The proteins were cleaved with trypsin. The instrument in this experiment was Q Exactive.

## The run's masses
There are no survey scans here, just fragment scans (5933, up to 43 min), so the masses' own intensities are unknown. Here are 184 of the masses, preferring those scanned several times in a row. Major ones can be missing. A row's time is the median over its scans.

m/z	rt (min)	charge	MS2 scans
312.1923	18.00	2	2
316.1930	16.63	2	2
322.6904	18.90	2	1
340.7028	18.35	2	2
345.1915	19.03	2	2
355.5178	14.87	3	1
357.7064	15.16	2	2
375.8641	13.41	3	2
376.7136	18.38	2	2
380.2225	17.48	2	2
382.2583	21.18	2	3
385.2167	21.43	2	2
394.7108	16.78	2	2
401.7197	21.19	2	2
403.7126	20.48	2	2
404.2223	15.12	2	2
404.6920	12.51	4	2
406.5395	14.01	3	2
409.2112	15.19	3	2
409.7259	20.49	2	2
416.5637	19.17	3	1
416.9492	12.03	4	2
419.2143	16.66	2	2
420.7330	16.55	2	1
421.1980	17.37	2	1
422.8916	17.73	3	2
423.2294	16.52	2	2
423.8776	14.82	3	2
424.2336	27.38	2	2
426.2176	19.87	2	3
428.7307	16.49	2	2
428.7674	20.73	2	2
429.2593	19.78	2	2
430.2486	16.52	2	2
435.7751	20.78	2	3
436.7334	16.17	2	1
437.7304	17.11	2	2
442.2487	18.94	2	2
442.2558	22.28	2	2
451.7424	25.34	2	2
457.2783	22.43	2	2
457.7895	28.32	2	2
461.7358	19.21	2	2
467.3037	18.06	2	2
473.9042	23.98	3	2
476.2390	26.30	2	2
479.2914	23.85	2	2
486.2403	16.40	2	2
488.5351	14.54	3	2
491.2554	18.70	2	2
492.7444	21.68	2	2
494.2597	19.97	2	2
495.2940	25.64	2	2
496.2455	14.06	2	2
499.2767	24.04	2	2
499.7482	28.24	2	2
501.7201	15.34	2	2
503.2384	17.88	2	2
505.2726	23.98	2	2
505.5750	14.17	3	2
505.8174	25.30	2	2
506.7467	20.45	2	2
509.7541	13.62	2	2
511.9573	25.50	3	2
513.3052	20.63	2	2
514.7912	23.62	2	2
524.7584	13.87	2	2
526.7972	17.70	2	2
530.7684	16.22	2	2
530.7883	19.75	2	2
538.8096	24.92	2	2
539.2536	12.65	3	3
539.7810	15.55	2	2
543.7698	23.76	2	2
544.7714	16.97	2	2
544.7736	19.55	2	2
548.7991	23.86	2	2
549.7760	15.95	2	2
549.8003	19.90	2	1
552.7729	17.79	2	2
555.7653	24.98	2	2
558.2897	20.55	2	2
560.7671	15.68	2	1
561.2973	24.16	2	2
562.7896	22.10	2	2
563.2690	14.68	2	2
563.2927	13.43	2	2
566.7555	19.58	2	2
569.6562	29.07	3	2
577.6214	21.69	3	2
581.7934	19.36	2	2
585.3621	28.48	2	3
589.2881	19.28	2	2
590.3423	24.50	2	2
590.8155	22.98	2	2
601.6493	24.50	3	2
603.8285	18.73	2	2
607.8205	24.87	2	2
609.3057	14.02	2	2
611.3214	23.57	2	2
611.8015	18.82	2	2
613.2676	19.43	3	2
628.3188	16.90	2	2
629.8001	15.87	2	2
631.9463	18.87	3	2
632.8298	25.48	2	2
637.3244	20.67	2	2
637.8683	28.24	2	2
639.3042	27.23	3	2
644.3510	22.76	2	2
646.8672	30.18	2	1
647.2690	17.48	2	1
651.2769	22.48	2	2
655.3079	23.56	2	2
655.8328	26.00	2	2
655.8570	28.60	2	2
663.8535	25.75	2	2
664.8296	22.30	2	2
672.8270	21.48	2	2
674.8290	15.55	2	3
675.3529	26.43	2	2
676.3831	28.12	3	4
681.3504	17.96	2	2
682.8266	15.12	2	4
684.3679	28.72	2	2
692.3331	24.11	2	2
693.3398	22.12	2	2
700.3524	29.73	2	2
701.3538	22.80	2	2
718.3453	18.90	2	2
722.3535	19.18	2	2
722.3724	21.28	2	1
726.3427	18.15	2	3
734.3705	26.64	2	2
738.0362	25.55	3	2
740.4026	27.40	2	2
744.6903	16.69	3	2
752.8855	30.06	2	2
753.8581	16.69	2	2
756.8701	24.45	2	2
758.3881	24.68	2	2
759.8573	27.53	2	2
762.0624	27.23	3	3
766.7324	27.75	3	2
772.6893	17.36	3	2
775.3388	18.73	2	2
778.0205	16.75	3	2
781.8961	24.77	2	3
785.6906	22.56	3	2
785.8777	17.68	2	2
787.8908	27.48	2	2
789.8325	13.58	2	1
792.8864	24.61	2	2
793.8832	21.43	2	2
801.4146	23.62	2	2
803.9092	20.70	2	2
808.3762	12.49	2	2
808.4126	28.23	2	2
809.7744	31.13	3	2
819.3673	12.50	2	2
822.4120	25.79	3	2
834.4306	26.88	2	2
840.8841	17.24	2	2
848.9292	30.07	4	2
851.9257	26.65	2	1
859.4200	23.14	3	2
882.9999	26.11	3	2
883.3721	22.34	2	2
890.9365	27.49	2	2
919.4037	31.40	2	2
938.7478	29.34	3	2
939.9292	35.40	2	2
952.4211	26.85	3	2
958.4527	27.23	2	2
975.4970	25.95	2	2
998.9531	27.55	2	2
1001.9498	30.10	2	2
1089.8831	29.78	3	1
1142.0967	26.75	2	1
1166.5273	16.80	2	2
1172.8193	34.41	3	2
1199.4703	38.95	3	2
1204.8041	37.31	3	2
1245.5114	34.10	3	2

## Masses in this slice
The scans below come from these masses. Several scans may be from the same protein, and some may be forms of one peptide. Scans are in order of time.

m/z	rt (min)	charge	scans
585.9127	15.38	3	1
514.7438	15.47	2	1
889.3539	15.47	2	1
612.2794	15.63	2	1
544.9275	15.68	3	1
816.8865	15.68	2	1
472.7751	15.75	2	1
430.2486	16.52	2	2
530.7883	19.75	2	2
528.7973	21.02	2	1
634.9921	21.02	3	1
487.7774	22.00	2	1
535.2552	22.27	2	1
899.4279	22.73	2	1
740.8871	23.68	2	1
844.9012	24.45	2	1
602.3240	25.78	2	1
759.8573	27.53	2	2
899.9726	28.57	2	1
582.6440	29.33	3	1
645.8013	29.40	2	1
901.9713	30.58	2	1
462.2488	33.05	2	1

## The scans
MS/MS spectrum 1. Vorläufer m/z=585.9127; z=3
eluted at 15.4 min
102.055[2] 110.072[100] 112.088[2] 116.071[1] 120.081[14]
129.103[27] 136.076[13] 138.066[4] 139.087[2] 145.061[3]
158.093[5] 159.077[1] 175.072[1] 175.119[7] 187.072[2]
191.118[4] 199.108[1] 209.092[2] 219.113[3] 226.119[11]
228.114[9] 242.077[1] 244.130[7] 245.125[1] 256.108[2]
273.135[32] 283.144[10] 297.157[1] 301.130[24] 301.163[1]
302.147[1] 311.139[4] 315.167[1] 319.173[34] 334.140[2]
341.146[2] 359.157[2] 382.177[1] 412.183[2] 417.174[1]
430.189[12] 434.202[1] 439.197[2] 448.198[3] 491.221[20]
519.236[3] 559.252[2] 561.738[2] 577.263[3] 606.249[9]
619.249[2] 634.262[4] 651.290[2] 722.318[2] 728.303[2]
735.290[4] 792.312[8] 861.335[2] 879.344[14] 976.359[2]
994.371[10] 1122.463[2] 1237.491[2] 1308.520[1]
Candidate sequences:
1) HYFADKDSGEDGDGSR, probability 0.99
Peak identities:
175.119	y1
319.173	y3
434.202	y4
491.221	y5
606.249	y6
735.290	y7
792.312	y8
879.344	y9
994.371	y10
1122.463	y11
561.738	y11++
1237.491	y12
619.249	y12++
1308.520	y13
728.303	y14++
301.130	b2
448.198	b3
519.236	b4
634.262	b5
439.197	b7++
158.093	y1-NH3
245.125	y2-NH3
301.163	y3-H2O
302.147	y3-NH3
417.174	y4-NH3
209.092	y4-NH3++
861.335	y9-H2O
976.359	y10-H2O
430.189	b3-H2O
273.135	a2
145.061	int. SG
159.077	int. AD-CO
187.072	int. AD
191.118	int. FA-CO
219.113	int. FA
244.130	int. DK
283.144	int. YF-CO
311.139	int. YF
315.167	int. ADK
334.140	int. FAD
359.157	int. DKD
382.177	int. YFA
102.055	E immonium
110.072	H immonium
112.088	R-NH3 immonium
120.081	F immonium
136.076	Y immonium

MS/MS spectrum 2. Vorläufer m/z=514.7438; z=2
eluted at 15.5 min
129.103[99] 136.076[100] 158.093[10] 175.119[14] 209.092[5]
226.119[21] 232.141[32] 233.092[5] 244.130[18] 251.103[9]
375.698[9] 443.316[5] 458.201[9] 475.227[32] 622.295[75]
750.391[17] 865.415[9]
Candidate sequences:
1) YDKFNEGR, probability 0.99
Peak identities:
175.119	y1
232.141	y2
475.227	y4
622.295	y5
750.391	y6
375.698	y6++
865.415	y7
158.093	y1-NH3
458.201	y4-NH3
251.103	a2
244.130	int. DK
136.076	Y immonium

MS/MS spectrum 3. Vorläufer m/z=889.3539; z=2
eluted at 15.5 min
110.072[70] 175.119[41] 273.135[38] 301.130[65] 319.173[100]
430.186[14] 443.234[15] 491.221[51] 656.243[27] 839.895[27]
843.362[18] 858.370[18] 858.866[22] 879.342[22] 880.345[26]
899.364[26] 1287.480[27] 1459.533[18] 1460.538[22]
Candidate sequences:
1) HYFADKDSGEDGDGSR plus a sodium ion in place of a proton (+21.982 Da), site not determined, probability 0.40
2) another sequence or form, probability 0.60
Peak identities:
175.119	y1
319.173	y3
491.221	y5
879.342	y9
301.130	b2
656.243	b5
899.364	b7
1287.480	b11
1459.533	b13
1460.538	y14-NH3
430.186	b3-H2O
273.135	a2
880.345	precursor-H2O++
110.072	H immonium

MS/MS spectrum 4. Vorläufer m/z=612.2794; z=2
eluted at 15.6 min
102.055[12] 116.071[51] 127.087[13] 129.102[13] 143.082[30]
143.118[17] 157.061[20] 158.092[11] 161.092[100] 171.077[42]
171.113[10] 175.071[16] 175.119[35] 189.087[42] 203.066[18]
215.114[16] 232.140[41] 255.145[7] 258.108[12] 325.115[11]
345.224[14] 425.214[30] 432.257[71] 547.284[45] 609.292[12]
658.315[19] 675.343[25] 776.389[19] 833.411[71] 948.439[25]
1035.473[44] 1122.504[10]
Candidate sequences:
1) TSSDGTQDSIGR, probability 0.99
Peak identities:
175.119	y1
232.140	y2
345.224	y3
432.257	y4
547.284	y5
675.343	y6
776.389	y7
833.411	y8
948.439	y9
1035.473	y10
1122.504	y11
189.087	b2
158.092	y1-NH3
215.114	y2-NH3
658.315	y6-NH3
171.077	b2-H2O
258.108	b3-H2O
161.092	a2
143.118	int. IG-CO
157.061	int. SS-H2O
171.113	int. IG
175.071	int. SS
203.066	int. SD

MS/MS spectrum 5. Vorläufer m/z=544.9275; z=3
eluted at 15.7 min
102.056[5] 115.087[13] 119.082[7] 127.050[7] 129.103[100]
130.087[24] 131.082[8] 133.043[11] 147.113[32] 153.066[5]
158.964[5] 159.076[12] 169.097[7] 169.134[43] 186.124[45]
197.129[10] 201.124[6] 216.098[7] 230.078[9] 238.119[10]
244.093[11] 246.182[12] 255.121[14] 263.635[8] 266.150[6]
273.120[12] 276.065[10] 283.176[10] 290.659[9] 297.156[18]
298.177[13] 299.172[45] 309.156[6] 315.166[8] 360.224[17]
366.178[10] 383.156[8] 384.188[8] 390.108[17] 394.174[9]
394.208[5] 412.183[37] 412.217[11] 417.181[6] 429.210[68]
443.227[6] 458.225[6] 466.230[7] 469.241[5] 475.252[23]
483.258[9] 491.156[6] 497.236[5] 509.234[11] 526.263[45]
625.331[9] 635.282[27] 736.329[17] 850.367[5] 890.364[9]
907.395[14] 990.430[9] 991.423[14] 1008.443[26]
Candidate sequences:
1) GKENPVTGNTC(cam)DNVK, probability 0.99
Peak identities:
147.113	y1
246.182	y2
360.224	y3
475.252	y4
635.282	y5
736.329	y6
850.367	y7
907.395	y8
1008.443	y9
186.124	b2
315.166	b3
429.210	b4
526.263	b5
263.635	b5++
625.331	b6
129.103	y1-H2O
130.087	y1-NH3
458.225	y4-NH3
417.181	y7-NH3++
890.364	y8-NH3
990.430	y9-H2O
991.423	y9-NH3
169.097	b2-NH3
297.156	b3-H2O
412.183	b4-NH3
509.234	b5-NH3
255.121	b5-NH3++
131.082	int. TG-CO
159.076	int. TG
169.134	int. PV-CO
197.129	int. PV
201.124	int. VT
216.098	int. NT
230.078	int. DN
244.093	int. EN
273.120	int. TGN
276.065	int. C(cam)D
298.177	int. PVT
390.108	int. C(cam)DN
412.217	int. NPVT
469.241	int. KENP
491.156	int. NTC(cam)D
102.056	E immonium
133.043	C(cam) immonium

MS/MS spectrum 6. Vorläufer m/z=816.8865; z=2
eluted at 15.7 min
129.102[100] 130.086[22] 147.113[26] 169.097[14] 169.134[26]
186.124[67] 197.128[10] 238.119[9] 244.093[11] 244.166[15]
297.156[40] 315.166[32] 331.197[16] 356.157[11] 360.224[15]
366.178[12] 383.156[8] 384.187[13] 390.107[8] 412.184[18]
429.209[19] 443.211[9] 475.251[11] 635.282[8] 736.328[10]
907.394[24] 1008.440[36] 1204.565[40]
Same neutral mass as scan 5, in a different charge state and at about the same time. Shared peaks include scan 5's b4, y1, y3, y4, y5, y6, y8 and y9.
Candidate sequences:
1) GKENPVTGNTC(cam)DNVK, probability 0.99
Peak identities:
147.113	y1
360.224	y3
475.251	y4
635.282	y5
736.328	y6
907.394	y8
1008.440	y9
1204.565	y11
186.124	b2
315.166	b3
429.209	b4
129.102	y1-H2O
130.086	y1-NH3
169.097	b2-NH3
297.156	b3-H2O
412.184	b4-NH3
169.134	int. PV-CO
197.128	int. PV
244.093	int. EN
390.107	int. C(cam)DN

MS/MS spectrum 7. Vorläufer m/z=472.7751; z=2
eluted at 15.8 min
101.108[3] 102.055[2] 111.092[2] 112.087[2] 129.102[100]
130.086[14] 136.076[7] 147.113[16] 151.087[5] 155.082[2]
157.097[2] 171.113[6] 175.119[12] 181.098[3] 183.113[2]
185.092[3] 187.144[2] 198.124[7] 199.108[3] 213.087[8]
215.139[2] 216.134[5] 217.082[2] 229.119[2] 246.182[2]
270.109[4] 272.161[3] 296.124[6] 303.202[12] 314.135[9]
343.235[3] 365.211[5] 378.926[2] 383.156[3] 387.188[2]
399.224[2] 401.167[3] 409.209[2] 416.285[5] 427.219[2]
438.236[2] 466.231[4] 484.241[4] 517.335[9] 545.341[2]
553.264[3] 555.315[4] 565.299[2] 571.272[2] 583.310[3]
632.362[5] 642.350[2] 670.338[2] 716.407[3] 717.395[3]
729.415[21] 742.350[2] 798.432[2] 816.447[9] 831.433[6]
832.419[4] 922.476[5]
Candidate sequences:
1) KSPDTLGVK, probability 0.99
Peak identities:
147.113	y1
246.182	y2
303.202	y3
416.285	y4
517.335	y5
632.362	y6
729.415	y7
365.211	y7++
816.447	y8
216.134	b2
642.350	b6
798.432	b8
129.102	y1-H2O
130.086	y1-NH3
198.124	b2-H2O
199.108	b2-NH3
101.108	a1
272.161	int. TLG
296.124	int. PDT-H2O
314.135	int. PDT
387.188	int. DTLG
401.167	int. SPDT
427.219	int. PDTL
484.241	int. PDTLG
583.310	int. PDTLGV

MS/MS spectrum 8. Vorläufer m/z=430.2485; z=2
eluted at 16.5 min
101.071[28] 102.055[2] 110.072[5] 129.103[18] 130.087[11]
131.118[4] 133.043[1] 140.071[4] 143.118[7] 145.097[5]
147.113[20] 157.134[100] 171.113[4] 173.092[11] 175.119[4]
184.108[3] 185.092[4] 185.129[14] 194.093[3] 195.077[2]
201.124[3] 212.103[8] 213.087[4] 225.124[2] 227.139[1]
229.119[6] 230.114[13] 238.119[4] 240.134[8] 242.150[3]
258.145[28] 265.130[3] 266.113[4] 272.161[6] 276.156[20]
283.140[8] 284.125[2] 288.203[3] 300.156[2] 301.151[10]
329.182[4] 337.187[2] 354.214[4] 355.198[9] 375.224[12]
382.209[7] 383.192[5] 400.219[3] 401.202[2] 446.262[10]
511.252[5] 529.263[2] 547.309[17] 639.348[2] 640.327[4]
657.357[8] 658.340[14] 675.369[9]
Candidate sequences:
1) ALQTAVEK, probability 0.99
Peak identities:
147.113	y1
276.156	y2
375.224	y3
446.262	y4
547.309	y5
675.369	y6
185.129	b2
129.103	y1-H2O
130.087	y1-NH3
258.145	y2-H2O
657.357	y6-H2O
658.340	y6-NH3
329.182	y6-H2O++
157.134	a2
143.118	int. AV-CO
145.097	int. TA-CO
171.113	int. AV
173.092	int. TA
201.124	int. VE-CO
212.103	int. QT-H2O
229.119	int. VE
230.114	int. QT
242.150	int. LQ
272.161	int. TAV
283.140	int. QTA-H2O
300.156	int. AVE
301.151	int. QTA
400.219	int. QTAV
401.202	int. TAVE
101.071	Q immonium
102.055	E immonium

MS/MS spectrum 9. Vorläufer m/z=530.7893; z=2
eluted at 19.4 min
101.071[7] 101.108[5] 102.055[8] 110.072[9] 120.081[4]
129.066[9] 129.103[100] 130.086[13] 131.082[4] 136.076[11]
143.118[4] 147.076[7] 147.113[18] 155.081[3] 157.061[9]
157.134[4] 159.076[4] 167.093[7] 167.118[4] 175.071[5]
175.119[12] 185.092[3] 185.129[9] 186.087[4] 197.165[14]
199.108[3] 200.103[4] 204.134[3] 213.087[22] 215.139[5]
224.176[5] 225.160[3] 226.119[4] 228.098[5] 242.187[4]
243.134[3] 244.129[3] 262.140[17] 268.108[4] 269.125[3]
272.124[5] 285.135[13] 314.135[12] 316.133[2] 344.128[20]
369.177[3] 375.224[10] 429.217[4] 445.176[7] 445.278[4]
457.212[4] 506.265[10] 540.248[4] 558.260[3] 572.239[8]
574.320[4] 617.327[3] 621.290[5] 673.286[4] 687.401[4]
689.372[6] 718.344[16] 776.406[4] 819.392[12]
Candidate sequences:
1) KITPDMLDK, probability 0.99
Peak identities:
147.113	y1
262.140	y2
375.224	y3
506.265	y4
621.290	y5
718.344	y6
819.392	y7
242.187	b2
129.103	y1-H2O
130.086	y1-NH3
244.129	y2-H2O
224.176	b2-H2O
225.160	b2-NH3
101.108	a1
314.135	int. TPD
344.128	int. PDM
445.176	int. TPDM
457.212	int. PDML
572.239	int. PDMLD

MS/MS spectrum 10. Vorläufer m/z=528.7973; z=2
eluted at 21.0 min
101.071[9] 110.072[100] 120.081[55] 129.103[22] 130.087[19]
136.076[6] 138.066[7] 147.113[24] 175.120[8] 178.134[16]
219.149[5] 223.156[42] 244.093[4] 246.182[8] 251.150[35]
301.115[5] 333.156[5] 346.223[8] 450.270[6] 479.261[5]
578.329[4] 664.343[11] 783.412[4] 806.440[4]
Candidate sequences:
1) HLLDQGFVK, probability 0.99
Peak identities:
147.113	y1
246.182	y2
450.270	y4
578.329	y5
806.440	y7
251.150	b2
479.261	b4
664.343	b6
129.103	y1-H2O
130.087	y1-NH3
346.223	b3-H2O
223.156	a2
244.093	int. DQ
301.115	int. DQG
333.156	int. QGF
101.071	Q immonium
110.072	H immonium
120.081	F immonium

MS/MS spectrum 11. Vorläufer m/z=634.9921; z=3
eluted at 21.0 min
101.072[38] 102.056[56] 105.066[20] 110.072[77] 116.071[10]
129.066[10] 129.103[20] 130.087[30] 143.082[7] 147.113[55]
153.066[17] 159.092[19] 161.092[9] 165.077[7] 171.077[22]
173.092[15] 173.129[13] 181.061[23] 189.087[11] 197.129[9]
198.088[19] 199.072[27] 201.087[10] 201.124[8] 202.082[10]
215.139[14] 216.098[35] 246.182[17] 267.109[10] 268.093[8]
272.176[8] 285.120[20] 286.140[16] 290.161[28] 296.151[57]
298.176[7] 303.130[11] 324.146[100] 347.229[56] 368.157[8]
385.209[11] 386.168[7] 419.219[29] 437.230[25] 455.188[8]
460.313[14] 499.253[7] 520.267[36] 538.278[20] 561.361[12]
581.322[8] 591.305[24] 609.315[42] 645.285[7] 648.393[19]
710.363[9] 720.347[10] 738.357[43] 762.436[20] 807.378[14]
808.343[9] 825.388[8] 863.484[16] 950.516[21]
Candidate sequences:
1) HWLTAESQSTNSTITVK, probability 0.99
Peak identities:
147.113	y1
246.182	y2
347.229	y3
460.313	y4
561.361	y5
648.393	y6
762.436	y7
863.484	y8
950.516	y9
324.146	b2
437.230	b3
538.278	b4
609.315	b5
738.357	b6
825.388	b7
129.103	y1-H2O
130.087	y1-NH3
272.176	y5-H2O++
419.219	b3-H2O
520.267	b4-H2O
591.305	b5-H2O
720.347	b6-H2O
807.378	b7-H2O
296.151	a2
581.322	a5
710.363	a6
161.092	int. ST-CO
171.077	int. ST-H2O
173.092	int. TA
173.129	int. TV-CO
189.087	int. ST
197.129	int. LT-H2O
198.088	int. SQ-H2O
201.087	int. AE
201.124	int. TV
202.082	int. NS
215.139	int. LT
216.098	int. SQ
285.120	int. SQS-H2O
303.130	int. SQS
101.072	Q immonium
102.056	E immonium
110.072	H immonium
159.092	W immonium

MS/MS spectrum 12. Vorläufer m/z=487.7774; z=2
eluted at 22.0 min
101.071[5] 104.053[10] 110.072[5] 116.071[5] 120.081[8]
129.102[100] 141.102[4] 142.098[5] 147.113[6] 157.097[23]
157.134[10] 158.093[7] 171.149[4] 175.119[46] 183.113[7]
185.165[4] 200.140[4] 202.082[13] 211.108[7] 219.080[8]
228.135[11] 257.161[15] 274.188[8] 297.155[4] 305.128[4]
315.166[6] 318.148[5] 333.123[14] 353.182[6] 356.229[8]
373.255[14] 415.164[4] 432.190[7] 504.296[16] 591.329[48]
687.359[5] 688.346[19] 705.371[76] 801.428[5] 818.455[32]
Candidate sequences:
1) GVINSMVVR, probability 0.99
Peak identities:
175.119	y1
274.188	y2
373.255	y3
504.296	y4
591.329	y5
705.371	y6
818.455	y7
157.097	b2
158.093	y1-NH3
257.161	y2-NH3
356.229	y3-NH3
687.359	y6-H2O
688.346	y6-NH3
801.428	y7-NH3
129.102	a2
200.140	int. IN-CO
202.082	int. NS
219.080	int. SM
228.135	int. IN
297.155	int. INS-H2O
315.166	int. INS
318.148	int. SMV
333.123	int. NSM
432.190	int. NSMV
104.053	M immonium

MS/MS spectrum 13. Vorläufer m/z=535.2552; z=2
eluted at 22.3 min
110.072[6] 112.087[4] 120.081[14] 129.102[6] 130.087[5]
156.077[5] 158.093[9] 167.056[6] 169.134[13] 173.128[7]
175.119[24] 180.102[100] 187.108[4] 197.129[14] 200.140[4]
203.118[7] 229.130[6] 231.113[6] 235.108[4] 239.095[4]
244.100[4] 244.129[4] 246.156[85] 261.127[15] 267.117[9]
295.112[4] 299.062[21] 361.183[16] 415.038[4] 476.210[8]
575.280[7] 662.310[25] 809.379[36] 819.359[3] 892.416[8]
Candidate sequences:
1) IM(ox)FSVDDAR, probability 0.99
Peak identities:
175.119	y1
246.156	y2
361.183	y3
476.210	y4
575.280	y5
662.310	y6
809.379	y7
261.127	b2
158.093	y1-NH3
229.130	y2-NH3
892.416	y8-CH4SO
197.129	b2-CH4SO
187.108	int. SV
235.108	int. FS
267.117	int. M(ox)F-CO
295.112	int. M(ox)F
112.087	R-NH3 immonium
120.081	F immonium

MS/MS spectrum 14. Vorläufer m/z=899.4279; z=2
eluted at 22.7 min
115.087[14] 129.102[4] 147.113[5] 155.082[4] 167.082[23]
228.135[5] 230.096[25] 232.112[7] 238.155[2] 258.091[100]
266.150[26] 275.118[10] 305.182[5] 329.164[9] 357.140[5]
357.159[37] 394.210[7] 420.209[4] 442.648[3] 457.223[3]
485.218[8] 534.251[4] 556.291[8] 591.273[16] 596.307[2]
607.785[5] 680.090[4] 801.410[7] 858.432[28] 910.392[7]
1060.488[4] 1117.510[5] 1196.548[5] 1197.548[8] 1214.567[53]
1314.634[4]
Candidate sequences:
1) AGVPC(cam)VPGSDGPLGNDSAK, probability 0.99
Peak identities:
147.113	y1
305.182	y3
420.209	y4
534.251	y5
591.273	y6
801.410	y8
858.432	y9
1060.488	y11
1117.510	y12
1214.567	y13
607.785	y13++
228.135	b3
485.218	b5
129.102	y1-H2O
1196.548	y13-H2O
1197.548	y13-NH3
457.223	a5
357.140	int. PGSD
357.159	int. VPC(cam)

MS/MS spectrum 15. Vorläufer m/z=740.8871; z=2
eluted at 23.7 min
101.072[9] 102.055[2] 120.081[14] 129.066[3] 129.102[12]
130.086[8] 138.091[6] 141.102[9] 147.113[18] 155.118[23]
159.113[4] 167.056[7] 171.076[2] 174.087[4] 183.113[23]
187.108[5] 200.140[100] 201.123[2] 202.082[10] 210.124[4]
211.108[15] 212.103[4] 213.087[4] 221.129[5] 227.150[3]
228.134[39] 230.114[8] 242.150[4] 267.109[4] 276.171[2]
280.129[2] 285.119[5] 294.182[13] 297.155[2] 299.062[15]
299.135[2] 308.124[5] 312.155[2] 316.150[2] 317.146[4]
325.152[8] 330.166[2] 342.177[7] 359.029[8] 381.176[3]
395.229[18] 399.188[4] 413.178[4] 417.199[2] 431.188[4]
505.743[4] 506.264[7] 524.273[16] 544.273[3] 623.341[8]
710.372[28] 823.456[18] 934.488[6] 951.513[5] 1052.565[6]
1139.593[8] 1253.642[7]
Candidate sequences:
1) NLNSTQISVETFK, probability 0.99
Peak identities:
147.113	y1
294.182	y2
395.229	y3
524.273	y4
623.341	y5
710.372	y6
823.456	y7
951.513	y8
1052.565	y9
1139.593	y10
1253.642	y11
228.134	b2
342.177	b3
129.102	y1-H2O
130.086	y1-NH3
276.171	y2-H2O
506.264	y4-H2O
934.488	y8-NH3
210.124	b2-H2O
211.108	b2-NH3
325.152	b3-NH3
200.140	a2
159.113	int. SV-CO
174.087	int. NS-CO
183.113	int. IS-H2O
187.108	int. SV
201.123	int. IS
202.082	int. NS
212.103	int. TQ-H2O
230.114	int. TQ
242.150	int. QI
299.135	int. STQ-H2O
312.155	int. VET-H2O
316.150	int. SVE
317.146	int. STQ
330.166	int. VET
417.199	int. SVET
431.188	int. NSTQ
101.072	Q immonium
102.055	E immonium
120.081	F immonium

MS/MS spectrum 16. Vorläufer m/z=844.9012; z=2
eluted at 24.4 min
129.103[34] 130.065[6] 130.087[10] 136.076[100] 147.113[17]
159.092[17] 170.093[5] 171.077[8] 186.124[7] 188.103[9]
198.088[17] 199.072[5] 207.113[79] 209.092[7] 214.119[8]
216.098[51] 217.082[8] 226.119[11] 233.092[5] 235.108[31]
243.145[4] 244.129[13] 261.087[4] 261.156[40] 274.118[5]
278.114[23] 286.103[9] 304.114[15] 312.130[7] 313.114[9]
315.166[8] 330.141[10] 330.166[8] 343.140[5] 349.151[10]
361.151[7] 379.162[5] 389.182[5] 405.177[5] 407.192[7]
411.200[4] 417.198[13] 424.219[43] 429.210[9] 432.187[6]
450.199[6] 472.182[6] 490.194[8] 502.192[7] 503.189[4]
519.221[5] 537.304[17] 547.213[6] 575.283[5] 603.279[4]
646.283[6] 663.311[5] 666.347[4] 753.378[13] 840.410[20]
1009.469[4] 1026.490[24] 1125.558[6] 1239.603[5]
Candidate sequences:
1) AYNTNVWSSEIYNK, probability 0.99
Peak identities:
147.113	y1
261.156	y2
424.219	y3
537.304	y4
666.347	y5
753.378	y6
840.410	y7
1026.490	y8
1125.558	y9
1239.603	y10
235.108	b2
349.151	b3
450.199	b4
663.311	b6
129.103	y1-H2O
130.087	y1-NH3
243.145	y2-H2O
244.129	y2-NH3
407.192	y3-NH3
1009.469	y8-NH3
432.187	b4-H2O
547.213	b5-NH3
646.283	b6-NH3
207.113	a2
186.124	int. NV-CO
188.103	int. NT-CO
198.088	int. NT-H2O
199.072	int. SE-H2O
214.119	int. NV
216.098	int. NT
217.082	int. SE
274.118	int. WS
278.114	int. YN
286.103	int. SSE-H2O
304.114	int. SSE
312.130	int. NTN-H2O
315.166	int. TNV
330.141	int. NTN
330.166	int. SEI
343.140	int. WSS-H2O
361.151	int. WSS
379.162	int. YNT
417.198	int. SSEI
429.210	int. NTNV
490.194	int. WSSE
136.076	Y immonium
159.092	W immonium

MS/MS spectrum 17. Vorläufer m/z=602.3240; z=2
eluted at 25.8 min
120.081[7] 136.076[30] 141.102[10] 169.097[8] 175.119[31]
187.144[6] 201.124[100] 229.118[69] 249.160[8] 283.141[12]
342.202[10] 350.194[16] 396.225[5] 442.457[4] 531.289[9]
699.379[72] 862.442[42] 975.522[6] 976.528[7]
Candidate sequences:
1) DLIYPANLER, probability 0.99
Peak identities:
175.119	y1
531.289	y4
699.379	y6
350.194	y6++
862.442	y7
975.522	y8
229.118	b2
342.202	b3
201.124	a2
141.102	int. PA-CO
169.097	int. PA
283.141	int. PAN
396.225	int. PANL
136.076	Y immonium
976.528	y8 isotope

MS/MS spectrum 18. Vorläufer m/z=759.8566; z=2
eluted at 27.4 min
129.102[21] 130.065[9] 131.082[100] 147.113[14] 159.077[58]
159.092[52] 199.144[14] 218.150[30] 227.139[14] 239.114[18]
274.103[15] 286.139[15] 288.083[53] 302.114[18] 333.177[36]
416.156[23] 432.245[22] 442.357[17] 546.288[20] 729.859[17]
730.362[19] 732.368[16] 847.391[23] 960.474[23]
Candidate sequences:
1) SADDGLIDWNVDAK, probability 0.99
Peak identities:
147.113	y1
218.150	y2
333.177	y3
432.245	y4
546.288	y5
732.368	y6
847.391	y7
960.474	y8
159.077	b2
274.103	b3
129.102	y1-H2O
131.082	a2
286.139	int. DGL
288.083	int. DDG
302.114	int. DW
416.156	int. DWN
159.092	W immonium

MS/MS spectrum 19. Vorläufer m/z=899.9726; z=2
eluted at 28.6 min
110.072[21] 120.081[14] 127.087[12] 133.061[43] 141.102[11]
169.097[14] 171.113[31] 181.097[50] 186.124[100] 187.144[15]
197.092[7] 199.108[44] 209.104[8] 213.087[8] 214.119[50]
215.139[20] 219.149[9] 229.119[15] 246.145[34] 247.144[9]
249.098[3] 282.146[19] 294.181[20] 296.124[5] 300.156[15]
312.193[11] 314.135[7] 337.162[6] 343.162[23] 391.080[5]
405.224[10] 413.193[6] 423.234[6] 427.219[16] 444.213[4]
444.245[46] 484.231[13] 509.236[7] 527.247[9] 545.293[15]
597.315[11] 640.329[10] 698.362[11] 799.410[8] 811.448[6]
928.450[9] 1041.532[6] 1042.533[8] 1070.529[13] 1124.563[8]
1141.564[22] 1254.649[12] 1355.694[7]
Candidate sequences:
1) NVETTLFQHAITPTLN, probability 0.99
Peak identities:
133.061	y1
246.145	y2
444.245	y4
545.293	y5
214.119	b2
343.162	b3
444.213	b4
1070.529	b9
1141.564	b10
1254.649	b11
1355.694	b12
229.119	y2-NH3
427.219	y4-NH3
197.092	b2-NH3
527.247	b5-H2O
640.329	b6-H2O
186.124	a2
1042.533	a9
171.113	int. TP-CO
181.097	int. TP-H2O
187.144	int. TL-CO
199.108	int. TP
209.104	int. HA
215.139	int. TL
282.146	int. TPT-H2O
294.181	int. ITP-H2O
300.156	int. TPT
312.193	int. ITP
337.162	int. QHA
413.193	int. FQH
423.234	int. HAIT
484.231	int. FQHA
110.072	H immonium
120.081	F immonium

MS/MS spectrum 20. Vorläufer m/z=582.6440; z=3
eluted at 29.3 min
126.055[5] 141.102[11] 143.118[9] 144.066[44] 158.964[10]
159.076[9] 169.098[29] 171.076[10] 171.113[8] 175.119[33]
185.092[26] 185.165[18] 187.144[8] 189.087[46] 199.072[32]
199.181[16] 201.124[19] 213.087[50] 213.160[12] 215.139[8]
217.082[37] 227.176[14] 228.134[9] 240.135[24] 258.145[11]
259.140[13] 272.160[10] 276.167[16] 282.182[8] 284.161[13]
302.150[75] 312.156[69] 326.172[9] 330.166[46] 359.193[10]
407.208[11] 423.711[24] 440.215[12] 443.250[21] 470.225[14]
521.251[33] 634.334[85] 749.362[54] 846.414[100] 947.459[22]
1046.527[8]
Candidate sequences:
1) DTLIVSAVTPDLNMTR, probability 0.99
Peak identities:
175.119	y1
276.167	y2
407.208	y3
521.251	y4
634.334	y5
749.362	y6
846.414	y7
423.711	y7++
947.459	y8
1046.527	y9
217.082	b2
330.166	b3
443.250	b4
259.140	y2-NH3
199.072	b2-H2O
312.156	b3-H2O
189.087	a2
143.118	int. AV-CO
159.076	int. SA
171.113	int. AV
185.092	int. PD-CO
185.165	int. IV-CO
187.144	int. TL-CO
199.181	int. LI-CO
201.124	int. VT
213.087	int. PD
213.160	int. IV
215.139	int. TL
227.176	int. LI
228.134	int. LN
240.135	int. VSA-H2O
258.145	int. VSA
272.160	int. AVT
326.172	int. PDL
359.193	int. SAVT
440.215	int. PDLN

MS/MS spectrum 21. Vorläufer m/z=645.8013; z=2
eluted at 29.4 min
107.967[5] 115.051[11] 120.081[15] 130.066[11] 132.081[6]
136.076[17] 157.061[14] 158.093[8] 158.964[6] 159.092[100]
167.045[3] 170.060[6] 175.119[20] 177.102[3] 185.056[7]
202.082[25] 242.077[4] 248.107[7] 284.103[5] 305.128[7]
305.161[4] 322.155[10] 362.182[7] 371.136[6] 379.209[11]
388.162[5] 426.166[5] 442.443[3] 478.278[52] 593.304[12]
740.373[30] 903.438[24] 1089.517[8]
Candidate sequences:
1) SNWYFDVGFR, probability 0.99
Peak identities:
175.119	y1
379.209	y3
478.278	y4
593.304	y5
740.373	y6
903.438	y7
1089.517	y8
202.082	b2
388.162	b3
158.093	y1-NH3
305.161	y2-NH3
362.182	y3-NH3
185.056	b2-NH3
371.136	b3-NH3
426.166	int. YFD
120.081	F immonium
136.076	Y immonium
159.092	W immonium

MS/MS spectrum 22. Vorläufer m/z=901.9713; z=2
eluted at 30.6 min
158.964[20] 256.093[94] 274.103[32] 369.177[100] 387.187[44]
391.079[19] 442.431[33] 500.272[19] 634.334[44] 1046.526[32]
Candidate sequences:
1) (cam)-DTLIVSAVTPDLNMTR, probability 0.40
2) another sequence or form, probability 0.60
Peak identities:
634.334	y5
1046.526	y9
274.103	b2
387.187	b3
500.272	b4
256.093	b2-H2O
369.177	b3-H2O

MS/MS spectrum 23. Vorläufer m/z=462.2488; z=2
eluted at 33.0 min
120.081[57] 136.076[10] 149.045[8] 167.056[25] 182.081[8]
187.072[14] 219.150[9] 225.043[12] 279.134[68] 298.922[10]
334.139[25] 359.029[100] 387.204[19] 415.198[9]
Candidate sequences:
1) EGFVVLPY, probability 0.99
Peak identities:
182.081	y1
279.134	y2
187.072	b2
334.139	b3
415.198	b4-H2O
120.081	F immonium
136.076	Y immonium

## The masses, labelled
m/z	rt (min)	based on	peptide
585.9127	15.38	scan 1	HYFADKDSGEDGDGSR
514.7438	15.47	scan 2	YDKFNEGR
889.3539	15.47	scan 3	HYFADKDSGEDGDGSR with a sodium ion in place of a proton (+21.982 Da) (unlocalised) (only a guess)
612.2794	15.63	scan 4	TSSDGTQDSIGR
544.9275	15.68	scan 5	GKENPVTGNTC(cam)DNVK
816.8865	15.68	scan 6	GKENPVTGNTC(cam)DNVK
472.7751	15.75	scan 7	KSPDTLGVK
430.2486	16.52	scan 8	ALQTAVEK
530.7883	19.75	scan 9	KITPDMLDK
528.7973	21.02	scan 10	HLLDQGFVK
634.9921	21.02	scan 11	HWLTAESQSTNSTITVK
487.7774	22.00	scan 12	GVINSMVVR
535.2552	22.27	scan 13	IM(ox)FSVDDAR
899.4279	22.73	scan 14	AGVPC(cam)VPGSDGPLGNDSAK
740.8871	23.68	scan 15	NLNSTQISVETFK
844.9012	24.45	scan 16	AYNTNVWSSEIYNK
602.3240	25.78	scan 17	DLIYPANLER
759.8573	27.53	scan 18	SADDGLIDWNVDAK
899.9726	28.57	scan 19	NVETTLFQHAITPTLN
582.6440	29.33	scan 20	DTLIVSAVTPDLNMTR
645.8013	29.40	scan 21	SNWYFDVGFR
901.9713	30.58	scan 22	(cam)-DTLIVSAVTPDLNMTR (only a guess)
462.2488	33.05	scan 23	EGFVVLPY